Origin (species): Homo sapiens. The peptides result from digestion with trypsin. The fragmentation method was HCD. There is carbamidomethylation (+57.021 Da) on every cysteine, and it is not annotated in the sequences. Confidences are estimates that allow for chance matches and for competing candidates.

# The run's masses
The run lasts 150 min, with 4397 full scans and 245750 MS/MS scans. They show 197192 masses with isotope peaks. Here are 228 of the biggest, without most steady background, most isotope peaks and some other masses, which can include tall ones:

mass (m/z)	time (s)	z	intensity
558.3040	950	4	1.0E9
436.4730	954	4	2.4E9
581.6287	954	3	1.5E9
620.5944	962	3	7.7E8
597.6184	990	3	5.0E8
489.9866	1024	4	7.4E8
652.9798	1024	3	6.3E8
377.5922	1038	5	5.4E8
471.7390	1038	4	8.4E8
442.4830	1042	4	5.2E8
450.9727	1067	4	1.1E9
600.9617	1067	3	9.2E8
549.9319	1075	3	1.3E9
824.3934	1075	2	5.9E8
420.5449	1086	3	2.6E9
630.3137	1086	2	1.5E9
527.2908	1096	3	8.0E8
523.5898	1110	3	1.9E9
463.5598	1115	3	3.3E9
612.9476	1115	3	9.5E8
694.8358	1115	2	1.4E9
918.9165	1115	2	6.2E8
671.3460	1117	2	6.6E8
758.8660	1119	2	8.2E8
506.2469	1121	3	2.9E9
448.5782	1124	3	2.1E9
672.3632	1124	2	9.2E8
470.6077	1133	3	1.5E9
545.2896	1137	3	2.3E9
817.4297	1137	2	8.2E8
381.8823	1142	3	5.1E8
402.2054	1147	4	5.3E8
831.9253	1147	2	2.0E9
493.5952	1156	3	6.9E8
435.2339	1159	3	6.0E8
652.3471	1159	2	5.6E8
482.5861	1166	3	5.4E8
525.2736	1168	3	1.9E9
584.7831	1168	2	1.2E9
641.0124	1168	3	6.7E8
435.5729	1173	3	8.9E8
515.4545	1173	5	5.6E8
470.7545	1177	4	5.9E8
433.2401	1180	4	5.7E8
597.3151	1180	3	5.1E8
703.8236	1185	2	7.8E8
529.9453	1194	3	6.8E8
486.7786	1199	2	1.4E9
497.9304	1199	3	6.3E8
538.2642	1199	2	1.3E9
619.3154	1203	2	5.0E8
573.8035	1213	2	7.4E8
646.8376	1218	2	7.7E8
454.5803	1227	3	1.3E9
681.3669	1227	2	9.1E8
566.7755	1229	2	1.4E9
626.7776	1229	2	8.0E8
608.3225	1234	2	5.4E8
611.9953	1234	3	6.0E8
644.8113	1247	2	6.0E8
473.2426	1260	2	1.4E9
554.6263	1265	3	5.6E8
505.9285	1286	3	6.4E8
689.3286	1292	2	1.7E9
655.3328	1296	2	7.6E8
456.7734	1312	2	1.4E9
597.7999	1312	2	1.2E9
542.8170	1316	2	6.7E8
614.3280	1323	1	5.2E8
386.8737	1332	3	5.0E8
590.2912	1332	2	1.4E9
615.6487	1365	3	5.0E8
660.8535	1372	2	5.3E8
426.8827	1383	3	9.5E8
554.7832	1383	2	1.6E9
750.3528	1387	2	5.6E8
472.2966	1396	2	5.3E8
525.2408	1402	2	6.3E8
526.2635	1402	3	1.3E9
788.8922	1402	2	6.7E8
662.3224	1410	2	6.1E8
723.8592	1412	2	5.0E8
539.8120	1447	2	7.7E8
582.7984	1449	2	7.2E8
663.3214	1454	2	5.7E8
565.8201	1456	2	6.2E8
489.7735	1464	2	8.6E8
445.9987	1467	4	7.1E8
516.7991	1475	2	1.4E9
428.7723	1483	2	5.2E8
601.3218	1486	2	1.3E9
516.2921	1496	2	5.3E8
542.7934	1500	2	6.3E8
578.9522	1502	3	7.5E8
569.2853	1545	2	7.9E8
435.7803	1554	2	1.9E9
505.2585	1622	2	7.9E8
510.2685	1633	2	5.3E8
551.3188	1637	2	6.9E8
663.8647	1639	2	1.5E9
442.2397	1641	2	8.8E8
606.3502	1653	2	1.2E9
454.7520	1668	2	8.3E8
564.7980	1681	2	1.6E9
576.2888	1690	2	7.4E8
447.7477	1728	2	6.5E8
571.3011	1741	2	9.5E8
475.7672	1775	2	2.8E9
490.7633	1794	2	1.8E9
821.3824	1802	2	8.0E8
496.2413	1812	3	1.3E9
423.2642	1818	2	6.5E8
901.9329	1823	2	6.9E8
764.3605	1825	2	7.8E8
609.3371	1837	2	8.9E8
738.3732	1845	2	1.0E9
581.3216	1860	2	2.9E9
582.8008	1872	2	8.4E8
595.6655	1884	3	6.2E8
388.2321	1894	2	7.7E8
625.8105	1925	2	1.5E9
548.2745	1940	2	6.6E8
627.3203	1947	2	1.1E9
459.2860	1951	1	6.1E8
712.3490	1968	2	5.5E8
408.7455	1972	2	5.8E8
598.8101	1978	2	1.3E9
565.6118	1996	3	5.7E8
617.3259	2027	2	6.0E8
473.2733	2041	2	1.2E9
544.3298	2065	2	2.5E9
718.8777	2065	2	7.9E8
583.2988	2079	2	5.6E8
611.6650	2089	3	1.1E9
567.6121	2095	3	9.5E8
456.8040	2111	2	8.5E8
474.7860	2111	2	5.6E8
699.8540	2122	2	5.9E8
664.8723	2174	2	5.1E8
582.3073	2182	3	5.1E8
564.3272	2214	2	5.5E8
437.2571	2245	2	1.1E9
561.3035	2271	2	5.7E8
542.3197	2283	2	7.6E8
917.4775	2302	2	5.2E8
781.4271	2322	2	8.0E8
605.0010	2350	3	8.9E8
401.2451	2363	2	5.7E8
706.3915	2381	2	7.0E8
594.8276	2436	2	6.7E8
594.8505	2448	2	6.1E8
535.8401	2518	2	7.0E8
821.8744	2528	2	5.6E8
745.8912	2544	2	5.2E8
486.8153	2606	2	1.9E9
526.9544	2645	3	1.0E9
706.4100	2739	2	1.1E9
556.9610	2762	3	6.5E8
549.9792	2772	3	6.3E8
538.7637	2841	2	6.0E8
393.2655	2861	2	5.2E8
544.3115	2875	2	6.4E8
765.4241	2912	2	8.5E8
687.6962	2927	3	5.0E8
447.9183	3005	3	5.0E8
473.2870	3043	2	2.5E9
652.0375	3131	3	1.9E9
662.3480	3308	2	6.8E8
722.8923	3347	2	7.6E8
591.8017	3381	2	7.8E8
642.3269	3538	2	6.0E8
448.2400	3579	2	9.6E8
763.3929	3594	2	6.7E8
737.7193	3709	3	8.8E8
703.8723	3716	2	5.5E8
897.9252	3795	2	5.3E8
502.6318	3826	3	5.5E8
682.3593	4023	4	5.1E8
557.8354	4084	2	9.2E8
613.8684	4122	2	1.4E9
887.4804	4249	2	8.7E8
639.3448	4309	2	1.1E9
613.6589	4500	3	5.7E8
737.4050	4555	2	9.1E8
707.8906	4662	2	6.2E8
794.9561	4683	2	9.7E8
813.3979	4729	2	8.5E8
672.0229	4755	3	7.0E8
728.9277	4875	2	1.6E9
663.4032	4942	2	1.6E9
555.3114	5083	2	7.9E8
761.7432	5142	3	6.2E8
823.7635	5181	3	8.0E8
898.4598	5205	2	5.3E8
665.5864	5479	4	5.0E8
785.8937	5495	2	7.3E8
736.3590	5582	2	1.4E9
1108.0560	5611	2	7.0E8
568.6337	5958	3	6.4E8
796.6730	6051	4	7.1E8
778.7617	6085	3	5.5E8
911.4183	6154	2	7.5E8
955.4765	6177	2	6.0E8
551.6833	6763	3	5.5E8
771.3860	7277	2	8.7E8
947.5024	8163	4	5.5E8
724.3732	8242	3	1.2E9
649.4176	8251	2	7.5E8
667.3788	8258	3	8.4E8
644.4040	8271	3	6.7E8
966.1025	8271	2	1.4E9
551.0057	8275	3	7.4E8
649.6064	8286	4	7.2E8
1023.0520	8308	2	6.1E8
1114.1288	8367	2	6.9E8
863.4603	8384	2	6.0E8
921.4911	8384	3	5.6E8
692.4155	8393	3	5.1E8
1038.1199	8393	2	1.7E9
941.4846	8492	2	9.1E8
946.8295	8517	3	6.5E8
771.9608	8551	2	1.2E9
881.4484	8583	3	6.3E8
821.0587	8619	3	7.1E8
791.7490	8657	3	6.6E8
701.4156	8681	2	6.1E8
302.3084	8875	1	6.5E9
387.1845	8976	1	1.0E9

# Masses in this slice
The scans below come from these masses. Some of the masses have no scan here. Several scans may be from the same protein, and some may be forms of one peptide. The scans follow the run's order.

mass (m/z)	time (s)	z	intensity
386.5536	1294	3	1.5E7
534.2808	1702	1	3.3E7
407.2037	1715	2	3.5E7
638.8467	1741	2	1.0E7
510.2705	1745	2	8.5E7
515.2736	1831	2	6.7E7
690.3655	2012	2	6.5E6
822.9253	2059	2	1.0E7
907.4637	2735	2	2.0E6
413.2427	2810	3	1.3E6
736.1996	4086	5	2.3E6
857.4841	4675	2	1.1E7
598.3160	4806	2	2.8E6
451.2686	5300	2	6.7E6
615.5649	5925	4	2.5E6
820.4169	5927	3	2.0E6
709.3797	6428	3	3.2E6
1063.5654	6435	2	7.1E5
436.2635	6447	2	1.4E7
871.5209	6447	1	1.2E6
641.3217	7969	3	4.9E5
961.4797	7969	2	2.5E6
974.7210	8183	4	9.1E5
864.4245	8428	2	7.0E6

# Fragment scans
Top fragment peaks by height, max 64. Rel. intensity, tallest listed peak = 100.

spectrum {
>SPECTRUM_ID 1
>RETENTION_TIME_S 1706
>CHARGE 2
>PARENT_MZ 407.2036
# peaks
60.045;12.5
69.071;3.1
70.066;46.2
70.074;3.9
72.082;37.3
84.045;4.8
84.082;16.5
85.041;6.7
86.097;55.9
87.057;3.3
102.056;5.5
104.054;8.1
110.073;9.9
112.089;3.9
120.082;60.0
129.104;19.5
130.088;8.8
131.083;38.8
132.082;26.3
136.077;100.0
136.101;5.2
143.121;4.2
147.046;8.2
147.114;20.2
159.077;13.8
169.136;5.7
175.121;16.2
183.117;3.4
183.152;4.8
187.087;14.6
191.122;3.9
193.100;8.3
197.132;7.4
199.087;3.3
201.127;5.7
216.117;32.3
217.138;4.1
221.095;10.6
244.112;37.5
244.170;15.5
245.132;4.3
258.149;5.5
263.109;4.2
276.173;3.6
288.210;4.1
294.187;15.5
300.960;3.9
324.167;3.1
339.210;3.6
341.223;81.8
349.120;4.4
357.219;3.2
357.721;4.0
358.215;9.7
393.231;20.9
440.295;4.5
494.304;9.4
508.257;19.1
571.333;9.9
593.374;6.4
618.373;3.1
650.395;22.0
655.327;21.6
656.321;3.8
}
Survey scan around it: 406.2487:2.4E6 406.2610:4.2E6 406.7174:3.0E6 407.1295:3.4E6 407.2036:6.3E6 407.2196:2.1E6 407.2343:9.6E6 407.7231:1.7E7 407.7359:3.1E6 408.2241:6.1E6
Matches: unidentified

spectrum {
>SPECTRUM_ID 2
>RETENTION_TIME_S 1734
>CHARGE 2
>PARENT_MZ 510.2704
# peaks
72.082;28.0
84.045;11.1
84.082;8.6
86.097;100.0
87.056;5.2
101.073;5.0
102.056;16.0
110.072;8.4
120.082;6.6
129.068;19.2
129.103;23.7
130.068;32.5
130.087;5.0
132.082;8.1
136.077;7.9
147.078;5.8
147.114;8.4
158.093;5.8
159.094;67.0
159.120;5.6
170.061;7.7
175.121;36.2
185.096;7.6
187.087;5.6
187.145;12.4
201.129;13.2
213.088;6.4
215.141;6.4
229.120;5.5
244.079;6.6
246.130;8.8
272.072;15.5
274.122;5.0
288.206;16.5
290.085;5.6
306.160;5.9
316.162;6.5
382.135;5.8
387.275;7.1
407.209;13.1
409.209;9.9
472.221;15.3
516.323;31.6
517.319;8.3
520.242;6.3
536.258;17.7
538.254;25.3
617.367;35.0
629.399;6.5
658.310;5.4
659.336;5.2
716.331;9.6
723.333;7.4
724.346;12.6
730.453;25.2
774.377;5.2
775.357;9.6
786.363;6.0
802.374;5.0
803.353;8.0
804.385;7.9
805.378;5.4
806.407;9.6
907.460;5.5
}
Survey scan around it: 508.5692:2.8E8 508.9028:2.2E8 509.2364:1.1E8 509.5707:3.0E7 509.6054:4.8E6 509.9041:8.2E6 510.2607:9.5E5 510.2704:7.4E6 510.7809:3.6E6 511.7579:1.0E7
Matches:
- ECLTEVIR, very high, 99%
Source protein: Hairy/enhancer-of-split related with YRPW motif-like protein (HEYL, Q9NQ87)
Fragment ions:
175.121  y1+
288.206  y2+
387.275  y3+
516.323  y4+
617.367  y5+
730.453  y6+
290.085  b2+
158.093  y1-NH3+
272.072  b2-H2O+
102.056  a1+
72.082  immonium V
84.045  immonium E-H2O
86.097  immonium L/I

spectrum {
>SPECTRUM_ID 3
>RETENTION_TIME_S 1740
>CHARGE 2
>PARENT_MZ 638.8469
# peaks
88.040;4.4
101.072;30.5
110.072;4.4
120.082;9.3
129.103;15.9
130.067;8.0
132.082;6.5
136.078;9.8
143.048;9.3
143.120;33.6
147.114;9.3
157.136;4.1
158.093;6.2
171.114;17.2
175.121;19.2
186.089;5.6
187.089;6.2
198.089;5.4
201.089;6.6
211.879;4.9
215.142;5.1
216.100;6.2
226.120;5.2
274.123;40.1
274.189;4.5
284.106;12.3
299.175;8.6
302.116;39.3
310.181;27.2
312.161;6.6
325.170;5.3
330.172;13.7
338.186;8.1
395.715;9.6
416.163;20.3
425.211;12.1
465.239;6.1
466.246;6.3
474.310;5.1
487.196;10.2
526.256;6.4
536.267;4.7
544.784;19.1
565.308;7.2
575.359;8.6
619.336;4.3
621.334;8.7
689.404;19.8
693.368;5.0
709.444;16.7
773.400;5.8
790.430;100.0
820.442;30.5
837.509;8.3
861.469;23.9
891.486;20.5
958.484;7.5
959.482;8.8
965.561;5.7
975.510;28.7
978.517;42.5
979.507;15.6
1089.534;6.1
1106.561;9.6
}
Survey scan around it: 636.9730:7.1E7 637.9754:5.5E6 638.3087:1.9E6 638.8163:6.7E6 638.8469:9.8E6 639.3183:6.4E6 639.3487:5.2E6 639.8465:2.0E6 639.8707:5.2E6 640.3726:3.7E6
Matches:
- GIQSAMNTSIVR, very high, 99%
Source protein: DnaJ homolog subfamily C member 11 (DNAJC11, Q9NVH1)
Fragment ions:
175.121  y1+
274.189  y2+
474.310  y4+
575.359  y5+
689.404  y6+
820.442  y7+
891.486  y8+
978.517  y9+
1106.561  y10+
171.114  b2+
299.175  b3+
158.093  y1-NH3+
1089.534  y10-NH3+
544.784  y10-H2O++
143.120  a2+
101.072  immonium Q

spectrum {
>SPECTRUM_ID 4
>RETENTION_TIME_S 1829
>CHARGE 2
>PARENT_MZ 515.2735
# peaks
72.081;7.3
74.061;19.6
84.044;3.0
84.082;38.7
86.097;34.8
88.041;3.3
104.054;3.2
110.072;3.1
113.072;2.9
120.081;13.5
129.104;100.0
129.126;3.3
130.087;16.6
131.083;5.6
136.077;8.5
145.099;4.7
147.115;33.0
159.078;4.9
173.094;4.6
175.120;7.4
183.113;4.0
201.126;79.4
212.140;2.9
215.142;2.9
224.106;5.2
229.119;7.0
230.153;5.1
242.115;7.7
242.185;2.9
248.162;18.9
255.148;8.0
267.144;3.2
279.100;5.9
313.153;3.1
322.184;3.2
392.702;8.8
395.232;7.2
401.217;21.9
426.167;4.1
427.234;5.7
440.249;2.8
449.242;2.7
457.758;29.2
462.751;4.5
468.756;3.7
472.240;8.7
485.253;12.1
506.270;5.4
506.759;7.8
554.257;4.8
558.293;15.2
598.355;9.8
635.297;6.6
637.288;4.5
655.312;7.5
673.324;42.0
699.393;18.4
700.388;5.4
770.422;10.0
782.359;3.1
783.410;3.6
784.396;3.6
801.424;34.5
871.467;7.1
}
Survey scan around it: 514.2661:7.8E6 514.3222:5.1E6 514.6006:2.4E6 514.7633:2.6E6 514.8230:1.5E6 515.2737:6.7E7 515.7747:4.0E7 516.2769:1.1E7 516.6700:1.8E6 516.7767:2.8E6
Matches:
- DLKDYFTK, very high, 98%
Source protein: Heterogeneous nuclear ribonucleoprotein A/B (HNRNPAB, Q99729)
Fragment ions:
147.115  y1+
248.162  y2+
395.232  y3+
558.293  y4+
673.324  y5+
801.424  y6+
401.217  y6++
457.758  y7++
229.119  b2+
472.240  b4+
635.297  b5+
782.359  b6+
129.104  y1-H2O+
130.087  y1-NH3+
230.153  y2-H2O+
655.312  y5-H2O+
783.410  y6-H2O+
784.396  y6-NH3+
392.702  y6-NH3++
449.242  y7-NH3++
88.041  a1+
201.126  a2+
506.270  p-H2O++
506.759  p-NH3++
279.100  DY internal
426.167  DYF internal
74.061  immonium T
84.082  immonium K-NH3
86.097  immonium L/I
120.081  immonium F
136.077  immonium Y

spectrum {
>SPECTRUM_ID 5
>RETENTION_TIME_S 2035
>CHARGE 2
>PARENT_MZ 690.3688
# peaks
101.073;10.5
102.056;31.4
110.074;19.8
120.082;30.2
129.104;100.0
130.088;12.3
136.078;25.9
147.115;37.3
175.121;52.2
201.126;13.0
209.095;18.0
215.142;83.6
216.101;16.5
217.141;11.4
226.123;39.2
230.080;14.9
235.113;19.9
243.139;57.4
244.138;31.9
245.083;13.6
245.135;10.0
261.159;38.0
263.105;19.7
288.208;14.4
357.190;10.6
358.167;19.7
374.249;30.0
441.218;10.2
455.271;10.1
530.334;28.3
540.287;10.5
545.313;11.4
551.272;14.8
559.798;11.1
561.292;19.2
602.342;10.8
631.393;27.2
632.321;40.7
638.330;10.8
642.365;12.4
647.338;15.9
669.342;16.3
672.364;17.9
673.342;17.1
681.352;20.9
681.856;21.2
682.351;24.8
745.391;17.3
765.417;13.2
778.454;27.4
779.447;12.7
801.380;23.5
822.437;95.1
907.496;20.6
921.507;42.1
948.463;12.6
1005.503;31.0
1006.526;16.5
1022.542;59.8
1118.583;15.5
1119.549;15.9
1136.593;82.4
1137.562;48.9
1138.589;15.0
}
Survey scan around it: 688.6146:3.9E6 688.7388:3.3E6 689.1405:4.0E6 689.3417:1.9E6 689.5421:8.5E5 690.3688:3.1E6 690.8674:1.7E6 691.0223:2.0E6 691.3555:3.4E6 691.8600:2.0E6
Matches:
- DKNTVGYLQWR, very high, 99%
Source protein: DnaJ homolog subfamily C member 11 (DNAJC11, Q9NVH1)
Fragment ions:
175.121  y1+
602.342  y4+
765.417  y5+
822.437  y6+
921.507  y7+
1022.542  y8+
1136.593  y9+
358.167  b3+
1005.503  y8-NH3+
1118.583  y9-H2O+
1119.549  y9-NH3+
559.798  y9-H2O++
226.123  b2-H2O+
441.218  b4-H2O+
540.287  b5-H2O+
681.352  p-H2O++
681.856  p-NH3++
101.073  immonium Q
136.078  immonium Y

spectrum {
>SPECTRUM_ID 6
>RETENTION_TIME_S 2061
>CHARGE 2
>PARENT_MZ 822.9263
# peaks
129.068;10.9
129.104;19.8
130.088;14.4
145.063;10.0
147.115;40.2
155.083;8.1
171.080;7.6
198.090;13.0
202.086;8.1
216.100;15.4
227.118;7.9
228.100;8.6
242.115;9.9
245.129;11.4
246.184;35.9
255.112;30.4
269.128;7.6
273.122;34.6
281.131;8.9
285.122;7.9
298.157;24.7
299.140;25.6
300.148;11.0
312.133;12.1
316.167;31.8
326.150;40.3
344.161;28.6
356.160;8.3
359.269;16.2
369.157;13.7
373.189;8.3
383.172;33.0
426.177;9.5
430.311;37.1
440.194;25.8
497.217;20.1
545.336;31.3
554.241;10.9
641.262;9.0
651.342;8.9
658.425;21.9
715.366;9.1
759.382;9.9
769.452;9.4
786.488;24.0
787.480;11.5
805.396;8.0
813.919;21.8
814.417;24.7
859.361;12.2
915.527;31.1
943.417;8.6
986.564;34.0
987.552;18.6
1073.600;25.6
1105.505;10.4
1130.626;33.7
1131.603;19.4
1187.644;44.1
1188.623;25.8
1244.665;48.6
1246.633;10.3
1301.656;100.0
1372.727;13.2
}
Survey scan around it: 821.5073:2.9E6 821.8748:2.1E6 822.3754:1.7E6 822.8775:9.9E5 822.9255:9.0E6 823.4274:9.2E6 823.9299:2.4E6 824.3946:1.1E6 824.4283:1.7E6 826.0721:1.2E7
Matches:
- AGSGAGGGGSAEQLDALVK, very high, 99%
Source protein: Glutaredoxin-related protein 5, mitochondrial (GLRX5, Q86SX6)
Fragment ions:
147.115  y1+
246.184  y2+
359.269  y3+
430.311  y4+
545.336  y5+
658.425  y6+
786.488  y7+
915.527  y8+
986.564  y9+
1073.600  y10+
1130.626  y11+
1187.644  y12+
1244.665  y13+
651.342  y14++
1372.727  y15+
129.068  b2+
216.100  b3+
273.122  b4+
344.161  b5+
859.361  b12+
129.104  y1-H2O+
130.088  y1-NH3+
769.452  y7-NH3+
198.090  b3-H2O+
255.112  b4-H2O+
326.150  b5-H2O+
383.172  b6-H2O+
440.194  b7-H2O+
497.217  b8-H2O+
554.241  b9-H2O+
245.129  a4+
316.167  a5+
813.919  p-H2O++
814.417  p-NH3++
145.063  GS internal
202.086  GSG internal

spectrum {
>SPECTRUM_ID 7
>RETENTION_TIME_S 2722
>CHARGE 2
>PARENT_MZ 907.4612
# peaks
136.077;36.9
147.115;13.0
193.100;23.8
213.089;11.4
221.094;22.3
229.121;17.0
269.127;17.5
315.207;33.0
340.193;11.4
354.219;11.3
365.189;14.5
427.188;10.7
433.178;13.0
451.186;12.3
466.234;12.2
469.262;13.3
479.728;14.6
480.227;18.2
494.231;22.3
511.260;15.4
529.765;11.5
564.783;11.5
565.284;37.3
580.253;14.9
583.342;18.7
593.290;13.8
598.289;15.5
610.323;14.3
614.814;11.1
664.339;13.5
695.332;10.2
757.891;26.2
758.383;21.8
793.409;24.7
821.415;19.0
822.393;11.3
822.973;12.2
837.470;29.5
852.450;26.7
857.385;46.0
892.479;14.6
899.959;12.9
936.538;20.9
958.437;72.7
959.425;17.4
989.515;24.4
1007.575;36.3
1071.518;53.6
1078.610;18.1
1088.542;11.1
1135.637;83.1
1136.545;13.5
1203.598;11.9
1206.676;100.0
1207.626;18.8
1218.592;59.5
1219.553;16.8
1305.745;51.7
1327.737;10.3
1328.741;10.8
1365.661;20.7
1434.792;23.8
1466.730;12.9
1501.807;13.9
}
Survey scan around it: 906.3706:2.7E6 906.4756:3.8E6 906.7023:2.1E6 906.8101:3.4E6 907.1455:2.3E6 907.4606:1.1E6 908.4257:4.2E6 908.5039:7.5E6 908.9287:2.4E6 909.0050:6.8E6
Matches: unknown

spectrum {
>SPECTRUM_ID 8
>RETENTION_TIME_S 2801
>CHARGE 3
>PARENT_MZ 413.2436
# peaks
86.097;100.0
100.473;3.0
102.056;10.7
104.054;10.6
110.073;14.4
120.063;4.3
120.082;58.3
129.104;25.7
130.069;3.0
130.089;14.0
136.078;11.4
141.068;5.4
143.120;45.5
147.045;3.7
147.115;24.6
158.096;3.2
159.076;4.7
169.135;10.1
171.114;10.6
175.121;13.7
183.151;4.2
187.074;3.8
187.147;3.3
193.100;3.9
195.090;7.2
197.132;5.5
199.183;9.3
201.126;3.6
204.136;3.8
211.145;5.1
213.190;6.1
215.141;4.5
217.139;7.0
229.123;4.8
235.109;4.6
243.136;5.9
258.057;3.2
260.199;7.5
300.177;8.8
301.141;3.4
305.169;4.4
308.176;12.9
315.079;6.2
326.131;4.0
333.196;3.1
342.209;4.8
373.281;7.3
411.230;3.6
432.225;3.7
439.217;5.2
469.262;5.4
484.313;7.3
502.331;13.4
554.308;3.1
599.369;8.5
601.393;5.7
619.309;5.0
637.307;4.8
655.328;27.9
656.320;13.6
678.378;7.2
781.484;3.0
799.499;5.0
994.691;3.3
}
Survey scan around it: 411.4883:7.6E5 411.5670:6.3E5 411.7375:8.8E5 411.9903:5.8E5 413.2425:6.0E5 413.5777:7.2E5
Matches:
- LGHMPTVELLK, very high, 99%
Source protein: PCI domain-containing protein 2 (PCID2, Q5JVF3)
Fragment ions:
147.115  y1+
260.199  y2+
373.281  y3+
187.147  y3++
502.331  y4+
601.393  y5+
799.499  y7+
171.114  b2+
308.176  b3+
439.217  b4+
637.307  b6+
129.104  y1-H2O+
130.089  y1-NH3+
484.313  y4-H2O+
781.484  y7-H2O+
554.308  y10-NH3++
619.309  b6-H2O+
143.120  a2+
195.090  GH internal
201.126  TV internal
215.141  EL-CO internal
243.136  EL internal
326.131  GHM internal
86.097  immonium L/I
102.056  immonium E
104.054  immonium M
110.073  immonium H

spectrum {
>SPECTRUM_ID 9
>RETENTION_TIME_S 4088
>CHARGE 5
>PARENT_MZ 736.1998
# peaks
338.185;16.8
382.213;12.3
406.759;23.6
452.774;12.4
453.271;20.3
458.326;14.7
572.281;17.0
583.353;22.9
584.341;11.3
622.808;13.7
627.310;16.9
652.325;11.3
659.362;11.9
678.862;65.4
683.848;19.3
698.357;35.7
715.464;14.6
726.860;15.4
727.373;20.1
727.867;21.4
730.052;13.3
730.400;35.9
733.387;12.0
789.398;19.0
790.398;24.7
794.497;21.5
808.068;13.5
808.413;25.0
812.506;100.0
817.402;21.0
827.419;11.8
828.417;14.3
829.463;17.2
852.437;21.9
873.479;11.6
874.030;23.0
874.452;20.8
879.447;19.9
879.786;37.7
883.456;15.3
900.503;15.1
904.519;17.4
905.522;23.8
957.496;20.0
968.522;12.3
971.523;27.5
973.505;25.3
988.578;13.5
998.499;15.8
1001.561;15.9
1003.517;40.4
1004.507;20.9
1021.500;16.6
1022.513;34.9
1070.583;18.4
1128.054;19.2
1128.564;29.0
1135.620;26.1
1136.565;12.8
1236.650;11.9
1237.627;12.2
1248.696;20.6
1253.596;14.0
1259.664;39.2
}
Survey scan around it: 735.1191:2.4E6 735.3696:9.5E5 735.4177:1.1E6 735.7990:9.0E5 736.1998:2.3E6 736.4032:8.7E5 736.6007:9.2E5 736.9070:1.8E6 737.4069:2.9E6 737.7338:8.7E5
Matches:
- LTPIGDKYDPHEHELICHVPAGVGVQPGTVALVR picked at isotope +2, low, 55%
Source protein: GrpE protein homolog 2, mitochondrial (GRPEL2, Q8TAA5), if the peptide is right
Fragment ions:
715.464  y7+
812.506  y8+
406.759  y8++
1003.517  b9+
1237.627  b11+
683.848  b12++
1128.054  b19++
808.413  b21+++
827.419  b22+++
879.447  b24+++
794.497  y8-H2O+
900.503  y18-NH3++
382.213  GVQP internal
879.786  b24+++ iso1
1128.564  b19++ iso1

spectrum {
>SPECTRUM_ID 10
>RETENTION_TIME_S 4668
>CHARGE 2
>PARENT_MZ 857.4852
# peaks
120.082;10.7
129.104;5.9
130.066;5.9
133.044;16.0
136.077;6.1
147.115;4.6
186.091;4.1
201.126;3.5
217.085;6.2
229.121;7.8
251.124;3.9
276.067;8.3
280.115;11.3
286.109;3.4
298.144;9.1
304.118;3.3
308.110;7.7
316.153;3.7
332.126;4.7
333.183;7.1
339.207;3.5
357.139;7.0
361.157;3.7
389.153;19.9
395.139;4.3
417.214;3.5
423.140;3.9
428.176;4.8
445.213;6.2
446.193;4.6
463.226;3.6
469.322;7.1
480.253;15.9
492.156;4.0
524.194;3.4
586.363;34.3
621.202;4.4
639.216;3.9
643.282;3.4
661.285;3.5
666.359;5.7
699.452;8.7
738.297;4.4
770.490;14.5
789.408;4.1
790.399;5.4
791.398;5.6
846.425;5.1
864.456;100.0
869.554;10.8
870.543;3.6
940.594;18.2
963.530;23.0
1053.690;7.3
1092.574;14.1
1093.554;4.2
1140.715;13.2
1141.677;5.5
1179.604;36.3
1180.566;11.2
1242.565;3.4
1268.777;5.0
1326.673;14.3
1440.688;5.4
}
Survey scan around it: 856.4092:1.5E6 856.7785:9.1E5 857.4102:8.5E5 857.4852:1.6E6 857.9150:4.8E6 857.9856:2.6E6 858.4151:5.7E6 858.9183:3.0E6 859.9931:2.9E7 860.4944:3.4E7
Matches:
- SESAAQSLAVALPLQTK, very high, 99%
Source protein: Pleiotropic regulator 1 (PLRG1, O43660)
Fragment ions:
147.115  y1+
586.363  y5+
699.452  y6+
770.490  y7+
869.554  y8+
940.594  y9+
1053.690  y10+
1140.715  y11+
1268.777  y12+
217.085  b2+
304.118  b3+
446.193  b5+
661.285  b7+
129.104  y1-H2O+
286.109  b3-H2O+
357.139  b4-H2O+
428.176  b5-H2O+
643.282  b7-H2O+
339.207  PLQ internal

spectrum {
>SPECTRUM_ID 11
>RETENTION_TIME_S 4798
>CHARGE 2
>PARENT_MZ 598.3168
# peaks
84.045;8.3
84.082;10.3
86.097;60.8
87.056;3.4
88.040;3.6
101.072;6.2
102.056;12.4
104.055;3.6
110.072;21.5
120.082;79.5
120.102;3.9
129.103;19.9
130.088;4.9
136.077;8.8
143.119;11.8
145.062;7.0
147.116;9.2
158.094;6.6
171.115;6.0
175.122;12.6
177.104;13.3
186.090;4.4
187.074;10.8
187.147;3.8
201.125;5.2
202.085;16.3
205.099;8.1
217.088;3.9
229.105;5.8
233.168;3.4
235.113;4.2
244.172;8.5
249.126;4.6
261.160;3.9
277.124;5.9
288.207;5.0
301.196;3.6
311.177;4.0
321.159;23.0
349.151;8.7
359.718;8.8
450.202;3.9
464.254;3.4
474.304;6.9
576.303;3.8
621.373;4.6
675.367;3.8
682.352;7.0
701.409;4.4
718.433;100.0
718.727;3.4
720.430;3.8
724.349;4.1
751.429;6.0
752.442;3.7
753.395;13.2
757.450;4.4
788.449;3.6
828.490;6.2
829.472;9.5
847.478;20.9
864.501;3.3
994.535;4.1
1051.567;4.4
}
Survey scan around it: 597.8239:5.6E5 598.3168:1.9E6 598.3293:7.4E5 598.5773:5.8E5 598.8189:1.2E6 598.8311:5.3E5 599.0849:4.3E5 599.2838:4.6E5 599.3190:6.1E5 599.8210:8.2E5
Matches: unidentified

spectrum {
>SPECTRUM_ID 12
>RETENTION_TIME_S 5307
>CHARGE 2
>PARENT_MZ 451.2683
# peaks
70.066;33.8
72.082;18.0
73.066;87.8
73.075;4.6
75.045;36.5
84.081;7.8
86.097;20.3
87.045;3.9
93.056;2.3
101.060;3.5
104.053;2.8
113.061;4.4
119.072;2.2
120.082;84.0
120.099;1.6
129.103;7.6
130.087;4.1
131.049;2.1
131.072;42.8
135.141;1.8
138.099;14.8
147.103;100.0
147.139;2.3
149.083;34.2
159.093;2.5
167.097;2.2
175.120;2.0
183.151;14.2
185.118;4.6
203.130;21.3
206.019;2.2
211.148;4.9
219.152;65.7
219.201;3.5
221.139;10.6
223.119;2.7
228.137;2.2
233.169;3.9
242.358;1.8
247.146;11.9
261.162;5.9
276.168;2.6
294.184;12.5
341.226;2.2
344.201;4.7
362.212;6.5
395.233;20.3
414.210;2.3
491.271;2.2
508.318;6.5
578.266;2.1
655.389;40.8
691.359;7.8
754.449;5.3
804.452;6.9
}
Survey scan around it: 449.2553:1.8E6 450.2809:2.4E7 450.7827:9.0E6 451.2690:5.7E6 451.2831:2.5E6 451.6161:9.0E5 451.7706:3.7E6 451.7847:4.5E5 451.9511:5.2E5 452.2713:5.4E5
Matches:
- FVFITFK, very high, 99%
Source protein: Heterogeneous nuclear ribonucleoprotein A/B (HNRNPAB, Q99729)
Fragment ions:
294.184  y2+
395.233  y3+
508.318  y4+
655.389  y5+
754.449  y6+
247.146  b2+
129.103  y1-H2O+
130.087  y1-NH3+
219.152  a2+
344.201  FIT-H2O internal
362.212  FIT internal
72.082  immonium V
84.081  immonium K-NH3
86.097  immonium L/I
120.082  immonium F

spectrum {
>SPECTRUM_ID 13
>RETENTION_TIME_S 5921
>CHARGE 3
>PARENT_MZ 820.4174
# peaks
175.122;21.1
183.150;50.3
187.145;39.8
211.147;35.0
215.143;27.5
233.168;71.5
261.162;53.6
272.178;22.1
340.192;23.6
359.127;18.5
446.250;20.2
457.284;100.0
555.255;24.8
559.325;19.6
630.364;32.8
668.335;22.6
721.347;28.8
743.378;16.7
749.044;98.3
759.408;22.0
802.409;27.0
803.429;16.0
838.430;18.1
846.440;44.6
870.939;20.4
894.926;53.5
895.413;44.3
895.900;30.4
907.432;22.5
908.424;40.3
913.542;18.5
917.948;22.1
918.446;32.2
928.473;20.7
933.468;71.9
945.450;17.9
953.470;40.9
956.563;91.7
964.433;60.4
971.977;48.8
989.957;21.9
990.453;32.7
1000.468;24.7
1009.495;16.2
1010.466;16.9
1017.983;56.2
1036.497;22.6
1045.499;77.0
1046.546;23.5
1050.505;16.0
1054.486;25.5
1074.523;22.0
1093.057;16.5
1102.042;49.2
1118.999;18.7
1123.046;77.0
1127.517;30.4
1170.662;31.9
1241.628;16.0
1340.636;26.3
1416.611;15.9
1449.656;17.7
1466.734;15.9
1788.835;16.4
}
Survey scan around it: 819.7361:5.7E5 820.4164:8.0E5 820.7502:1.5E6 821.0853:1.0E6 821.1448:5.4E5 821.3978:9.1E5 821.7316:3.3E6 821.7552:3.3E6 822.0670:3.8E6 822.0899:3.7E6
Matches:
- LTPLEACAHSFFDELRDPNVK, high, 90%
Source protein: Glycogen synthase kinase-3 beta (GSK3B, P49841)
Fragment ions:
457.284  y4+
1466.734  y12+
802.409  y13++
917.948  y15++
953.470  y16++
1017.983  y17++
1074.523  y18++
1123.046  y19++
215.143  b2+
1050.505  b18++
838.430  b8-H2O+
187.145  a2+
918.446  y15++ iso1
Further peaks fit a co-eluting peptide: AKVDEFPLCGHMVSDEYEQLSSEALEAAR (4+, m/z 821.14): y1+ 175.122, y5+ 559.325, y6+ 630.364, y7+ 759.408, y8+ 846.440

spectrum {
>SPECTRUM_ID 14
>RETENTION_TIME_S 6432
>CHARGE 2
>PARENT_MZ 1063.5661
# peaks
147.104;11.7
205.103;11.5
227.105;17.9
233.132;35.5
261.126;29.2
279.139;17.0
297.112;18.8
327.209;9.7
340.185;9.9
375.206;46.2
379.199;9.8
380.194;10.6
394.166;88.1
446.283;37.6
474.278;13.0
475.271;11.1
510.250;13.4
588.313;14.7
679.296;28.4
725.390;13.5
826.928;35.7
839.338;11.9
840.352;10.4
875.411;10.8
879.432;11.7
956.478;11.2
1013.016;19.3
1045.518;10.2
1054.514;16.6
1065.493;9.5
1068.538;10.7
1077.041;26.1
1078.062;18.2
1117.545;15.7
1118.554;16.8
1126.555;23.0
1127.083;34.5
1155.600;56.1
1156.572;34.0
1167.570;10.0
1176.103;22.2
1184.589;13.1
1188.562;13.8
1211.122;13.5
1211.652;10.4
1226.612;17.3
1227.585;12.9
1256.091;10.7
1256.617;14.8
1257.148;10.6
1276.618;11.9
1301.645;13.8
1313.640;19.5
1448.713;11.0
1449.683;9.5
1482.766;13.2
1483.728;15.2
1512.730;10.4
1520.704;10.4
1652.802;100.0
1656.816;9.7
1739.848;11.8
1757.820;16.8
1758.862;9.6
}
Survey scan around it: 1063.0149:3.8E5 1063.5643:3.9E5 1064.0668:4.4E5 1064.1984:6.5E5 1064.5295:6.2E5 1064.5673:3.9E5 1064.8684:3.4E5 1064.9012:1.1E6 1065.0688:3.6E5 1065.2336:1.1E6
Matches:
- GLFGVPELSAPEGFHIAQEK, high, 90%
Source protein: Mitochondrial intermediate peptidase (MIPEP, Q99797)
Fragment ions:
725.390  y6+
1155.600  y10+
1226.612  y11+
1313.640  y12+
1652.802  y15+
826.928  y15++
375.206  b4+
474.278  b5+
340.185  PEL internal

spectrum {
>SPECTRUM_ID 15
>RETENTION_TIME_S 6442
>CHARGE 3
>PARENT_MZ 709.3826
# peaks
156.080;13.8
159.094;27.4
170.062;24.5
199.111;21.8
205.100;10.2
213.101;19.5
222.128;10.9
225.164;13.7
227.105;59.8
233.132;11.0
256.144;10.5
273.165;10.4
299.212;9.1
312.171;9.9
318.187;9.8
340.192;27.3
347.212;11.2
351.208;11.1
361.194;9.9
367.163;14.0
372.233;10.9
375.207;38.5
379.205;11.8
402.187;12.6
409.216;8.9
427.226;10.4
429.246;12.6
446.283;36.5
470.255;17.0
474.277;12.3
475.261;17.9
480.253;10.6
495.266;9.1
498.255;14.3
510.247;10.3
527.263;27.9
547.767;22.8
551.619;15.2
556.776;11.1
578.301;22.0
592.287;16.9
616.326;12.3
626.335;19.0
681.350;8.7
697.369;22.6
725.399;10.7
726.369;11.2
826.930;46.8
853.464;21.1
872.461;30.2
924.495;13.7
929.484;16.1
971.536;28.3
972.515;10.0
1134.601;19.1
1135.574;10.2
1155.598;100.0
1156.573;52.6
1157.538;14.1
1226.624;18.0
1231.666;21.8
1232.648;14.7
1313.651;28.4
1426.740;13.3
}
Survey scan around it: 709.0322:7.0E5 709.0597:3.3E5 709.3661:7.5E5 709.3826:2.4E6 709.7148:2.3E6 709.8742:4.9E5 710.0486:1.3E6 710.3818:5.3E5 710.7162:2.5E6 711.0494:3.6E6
Same neutral mass as scan 14, at another charge and at about the same time. Recurring here: that scan's b4+, b5+, y6+, y10+, y11+, y12+ and y15++.
Matches:
- GLFGVPELSAPEGFHIAQEK, very high, 99%
Source protein: Mitochondrial intermediate peptidase (MIPEP, Q99797)
Fragment ions:
475.261  y4+
725.399  y6+
872.461  y7+
929.484  y8+
1155.598  y10+
578.301  y10++
1226.624  y11+
1313.651  y12+
1426.740  y13+
826.930  y15++
318.187  b3+
375.207  b4+
474.277  b5+
971.536  b10+
347.212  a4+
446.283  a5+
340.192  PEL internal
427.226  PELS internal

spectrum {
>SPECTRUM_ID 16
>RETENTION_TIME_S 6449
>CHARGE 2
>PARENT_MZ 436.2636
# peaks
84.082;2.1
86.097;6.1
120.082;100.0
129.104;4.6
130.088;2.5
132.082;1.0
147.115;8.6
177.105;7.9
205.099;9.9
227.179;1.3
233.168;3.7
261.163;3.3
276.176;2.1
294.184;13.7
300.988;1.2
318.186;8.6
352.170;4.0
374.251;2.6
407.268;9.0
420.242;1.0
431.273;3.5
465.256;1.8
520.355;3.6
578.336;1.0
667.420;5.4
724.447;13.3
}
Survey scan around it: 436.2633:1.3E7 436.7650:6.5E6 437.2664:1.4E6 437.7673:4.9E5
Matches:
- FGFILFK, very high, 99%
Source protein: Heterogeneous nuclear ribonucleoprotein A/B (HNRNPAB, Q99729)
Fragment ions:
147.115  y1+
294.184  y2+
407.268  y3+
520.355  y4+
667.420  y5+
724.447  y6+
205.099  b2+
352.170  b3+
465.256  b4+
578.336  b5+
129.104  y1-H2O+
130.088  y1-NH3+
276.176  y2-H2O+
177.105  a2+
227.179  IL internal
233.168  FI-CO internal
261.163  FI internal
318.186  GFI internal
374.251  FIL internal
431.273  GFIL internal
84.082  immonium K-NH3
86.097  immonium L/I
120.082  immonium F

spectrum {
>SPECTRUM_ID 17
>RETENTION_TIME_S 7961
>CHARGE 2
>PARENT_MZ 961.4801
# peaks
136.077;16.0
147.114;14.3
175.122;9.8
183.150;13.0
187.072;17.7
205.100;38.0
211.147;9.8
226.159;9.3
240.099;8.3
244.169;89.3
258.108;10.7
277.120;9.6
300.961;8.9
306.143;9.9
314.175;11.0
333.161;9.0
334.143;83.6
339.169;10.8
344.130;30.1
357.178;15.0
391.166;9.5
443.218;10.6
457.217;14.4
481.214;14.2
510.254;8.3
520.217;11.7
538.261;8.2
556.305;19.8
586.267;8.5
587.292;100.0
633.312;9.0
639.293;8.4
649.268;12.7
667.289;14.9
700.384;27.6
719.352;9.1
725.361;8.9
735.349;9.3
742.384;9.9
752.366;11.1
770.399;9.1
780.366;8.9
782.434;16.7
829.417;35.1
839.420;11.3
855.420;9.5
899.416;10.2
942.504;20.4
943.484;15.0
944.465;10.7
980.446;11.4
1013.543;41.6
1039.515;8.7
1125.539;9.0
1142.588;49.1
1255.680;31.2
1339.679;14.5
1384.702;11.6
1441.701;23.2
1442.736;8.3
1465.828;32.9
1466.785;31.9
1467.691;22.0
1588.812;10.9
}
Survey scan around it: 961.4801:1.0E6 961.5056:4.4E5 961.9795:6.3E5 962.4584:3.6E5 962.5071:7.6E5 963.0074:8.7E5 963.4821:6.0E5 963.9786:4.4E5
Matches:
- FGEFGEIEAIELPMDPK, very high, 99%
Source protein: Heterogeneous nuclear ribonucleoprotein A/B (HNRNPAB, Q99729)
Fragment ions:
147.114  y1+
244.169  y2+
587.292  y5+
700.384  y6+
829.417  y7+
942.504  y8+
1013.543  y9+
1142.588  y10+
1255.680  y11+
1588.812  y14+
205.100  b2+
334.143  b3+
481.214  b4+
780.366  b7+
980.446  b9+
226.159  y2-H2O+
649.268  b6-H2O+
752.366  a7+
183.150  LP-CO internal
187.072  GE internal
211.147  LP internal
277.120  EF internal
314.175  IEA internal
344.130  PMD internal
391.166  GEFG internal
443.218  EIEA internal
457.217  LPMD internal

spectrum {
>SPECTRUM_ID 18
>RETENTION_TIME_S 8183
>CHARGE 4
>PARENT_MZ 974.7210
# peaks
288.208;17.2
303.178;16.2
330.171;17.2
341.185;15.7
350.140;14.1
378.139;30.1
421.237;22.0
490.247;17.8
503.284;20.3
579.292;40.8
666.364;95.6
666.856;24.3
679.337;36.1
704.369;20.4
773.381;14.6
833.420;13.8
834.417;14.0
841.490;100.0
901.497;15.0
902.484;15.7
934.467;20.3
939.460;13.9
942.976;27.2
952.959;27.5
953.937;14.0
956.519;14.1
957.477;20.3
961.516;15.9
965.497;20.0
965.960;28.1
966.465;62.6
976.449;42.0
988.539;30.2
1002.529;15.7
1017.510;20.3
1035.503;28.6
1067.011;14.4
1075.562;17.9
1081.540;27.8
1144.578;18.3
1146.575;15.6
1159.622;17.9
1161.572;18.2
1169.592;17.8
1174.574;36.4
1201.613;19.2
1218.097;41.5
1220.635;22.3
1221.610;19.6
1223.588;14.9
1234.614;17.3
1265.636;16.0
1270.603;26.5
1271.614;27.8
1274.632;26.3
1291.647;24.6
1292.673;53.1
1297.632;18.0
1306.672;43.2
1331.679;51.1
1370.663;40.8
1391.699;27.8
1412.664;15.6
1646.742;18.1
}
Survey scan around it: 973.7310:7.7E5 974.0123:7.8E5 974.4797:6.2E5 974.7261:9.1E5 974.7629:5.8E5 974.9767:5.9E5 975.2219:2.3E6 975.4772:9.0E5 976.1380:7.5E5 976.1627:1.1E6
Matches:
- GTISVGVDATDLFDRYDEEYEDVSGSSFPQIEINK, low, 60%
Source protein: DnaJ homolog subfamily C member 11 (DNAJC11, Q9NVH1), if the peptide is right
Fragment ions:
503.284  y4+
841.490  y7+
421.237  y7++
988.539  y8+
1075.562  y9+
1306.672  y12+
1144.578  y10-H2O+
1201.613  y11-H2O+
341.185  b4-H2O+

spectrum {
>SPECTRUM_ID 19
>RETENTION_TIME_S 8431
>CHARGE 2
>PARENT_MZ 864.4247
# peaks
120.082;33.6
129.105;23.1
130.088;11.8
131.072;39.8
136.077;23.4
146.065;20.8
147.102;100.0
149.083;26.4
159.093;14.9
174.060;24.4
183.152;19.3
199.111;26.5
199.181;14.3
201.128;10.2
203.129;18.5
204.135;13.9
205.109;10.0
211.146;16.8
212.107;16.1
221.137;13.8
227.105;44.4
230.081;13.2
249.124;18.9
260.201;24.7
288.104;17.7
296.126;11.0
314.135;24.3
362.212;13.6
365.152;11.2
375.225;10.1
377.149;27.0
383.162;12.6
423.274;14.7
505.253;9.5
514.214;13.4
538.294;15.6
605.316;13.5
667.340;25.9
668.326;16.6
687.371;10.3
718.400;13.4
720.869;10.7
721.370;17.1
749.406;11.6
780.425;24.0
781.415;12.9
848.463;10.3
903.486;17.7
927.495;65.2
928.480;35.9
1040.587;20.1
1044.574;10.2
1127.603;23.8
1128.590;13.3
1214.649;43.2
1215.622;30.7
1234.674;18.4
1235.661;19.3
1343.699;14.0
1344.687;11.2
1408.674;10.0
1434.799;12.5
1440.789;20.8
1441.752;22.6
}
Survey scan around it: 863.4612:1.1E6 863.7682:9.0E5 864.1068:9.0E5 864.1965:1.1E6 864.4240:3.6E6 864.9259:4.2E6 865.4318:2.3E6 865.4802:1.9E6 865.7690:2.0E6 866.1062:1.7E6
Matches:
- [Acetyl]-MNPESSIFIEDYLK, very high, 99%
Source protein: Apolipoprotein L2 (APOL2, Q9BQE5)
Fragment ions:
260.201  y2+
423.274  y3+
538.294  y4+
667.340  y5+
780.425  y6+
927.495  y7+
1040.587  y8+
1127.603  y9+
1214.649  y10+
1343.699  y11+
720.869  y12++
174.060  b1+
288.104  b2+
129.105  y1-H2O+
130.088  y1-NH3+
146.065  a1+
120.082  immonium F
136.077  immonium Y
721.370  y12++ iso1

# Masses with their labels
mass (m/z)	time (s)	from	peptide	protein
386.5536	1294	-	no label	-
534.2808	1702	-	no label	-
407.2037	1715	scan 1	no label	-
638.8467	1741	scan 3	GIQSAMNTSIVR	DNAJC11
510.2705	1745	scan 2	ECLTEVIR	HEYL
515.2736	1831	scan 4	DLKDYFTK	HNRNPAB
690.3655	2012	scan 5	DKNTVGYLQWR	DNAJC11
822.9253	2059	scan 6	AGSGAGGGGSAEQLDALVK	GLRX5
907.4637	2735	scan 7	no label	-
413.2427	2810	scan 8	LGHMPTVELLK	PCID2
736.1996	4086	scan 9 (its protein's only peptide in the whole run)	LTPIGDKYDPHEHELICHVPAGVGVQPGTVALVR picked at isotope +2 (uncertain)	GRPEL2, if the peptide is right (rests on one peptide)
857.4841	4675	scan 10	SESAAQSLAVALPLQTK	PLRG1
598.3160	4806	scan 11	no label	-
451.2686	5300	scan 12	FVFITFK	HNRNPAB
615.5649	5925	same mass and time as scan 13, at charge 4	LTPLEACAHSFFDELRDPNVK	GSK3B
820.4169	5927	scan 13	LTPLEACAHSFFDELRDPNVK	GSK3B
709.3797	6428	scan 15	GLFGVPELSAPEGFHIAQEK	MIPEP
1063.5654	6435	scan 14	GLFGVPELSAPEGFHIAQEK	MIPEP
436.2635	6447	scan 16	FGFILFK	HNRNPAB
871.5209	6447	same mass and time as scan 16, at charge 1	FGFILFK	HNRNPAB
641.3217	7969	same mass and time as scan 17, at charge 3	FGEFGEIEAIELPMDPK	HNRNPAB
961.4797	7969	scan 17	FGEFGEIEAIELPMDPK	HNRNPAB
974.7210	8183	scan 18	GTISVGVDATDLFDRYDEEYEDVSGSSFPQIEINK (uncertain)	DNAJC11, if the peptide is right
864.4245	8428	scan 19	[Acetyl]-MNPESSIFIEDYLK	APOL2

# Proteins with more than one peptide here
- Scans 3 and 5: 2 peptides of DnaJ homolog subfamily C member 11 (DNAJC11, Q9NVH1). These scans cover residues 263-273 and 275-286 of its 559 residues. Scan 18 may belong here too.
- Scans 4, 12, 16 and 17: 4 peptides of Heterogeneous nuclear ribonucleoprotein A/B (HNRNPAB, Q99729). These scans cover residues 84-91, 112-118, 174-190 and 197-203 of its 332 residues.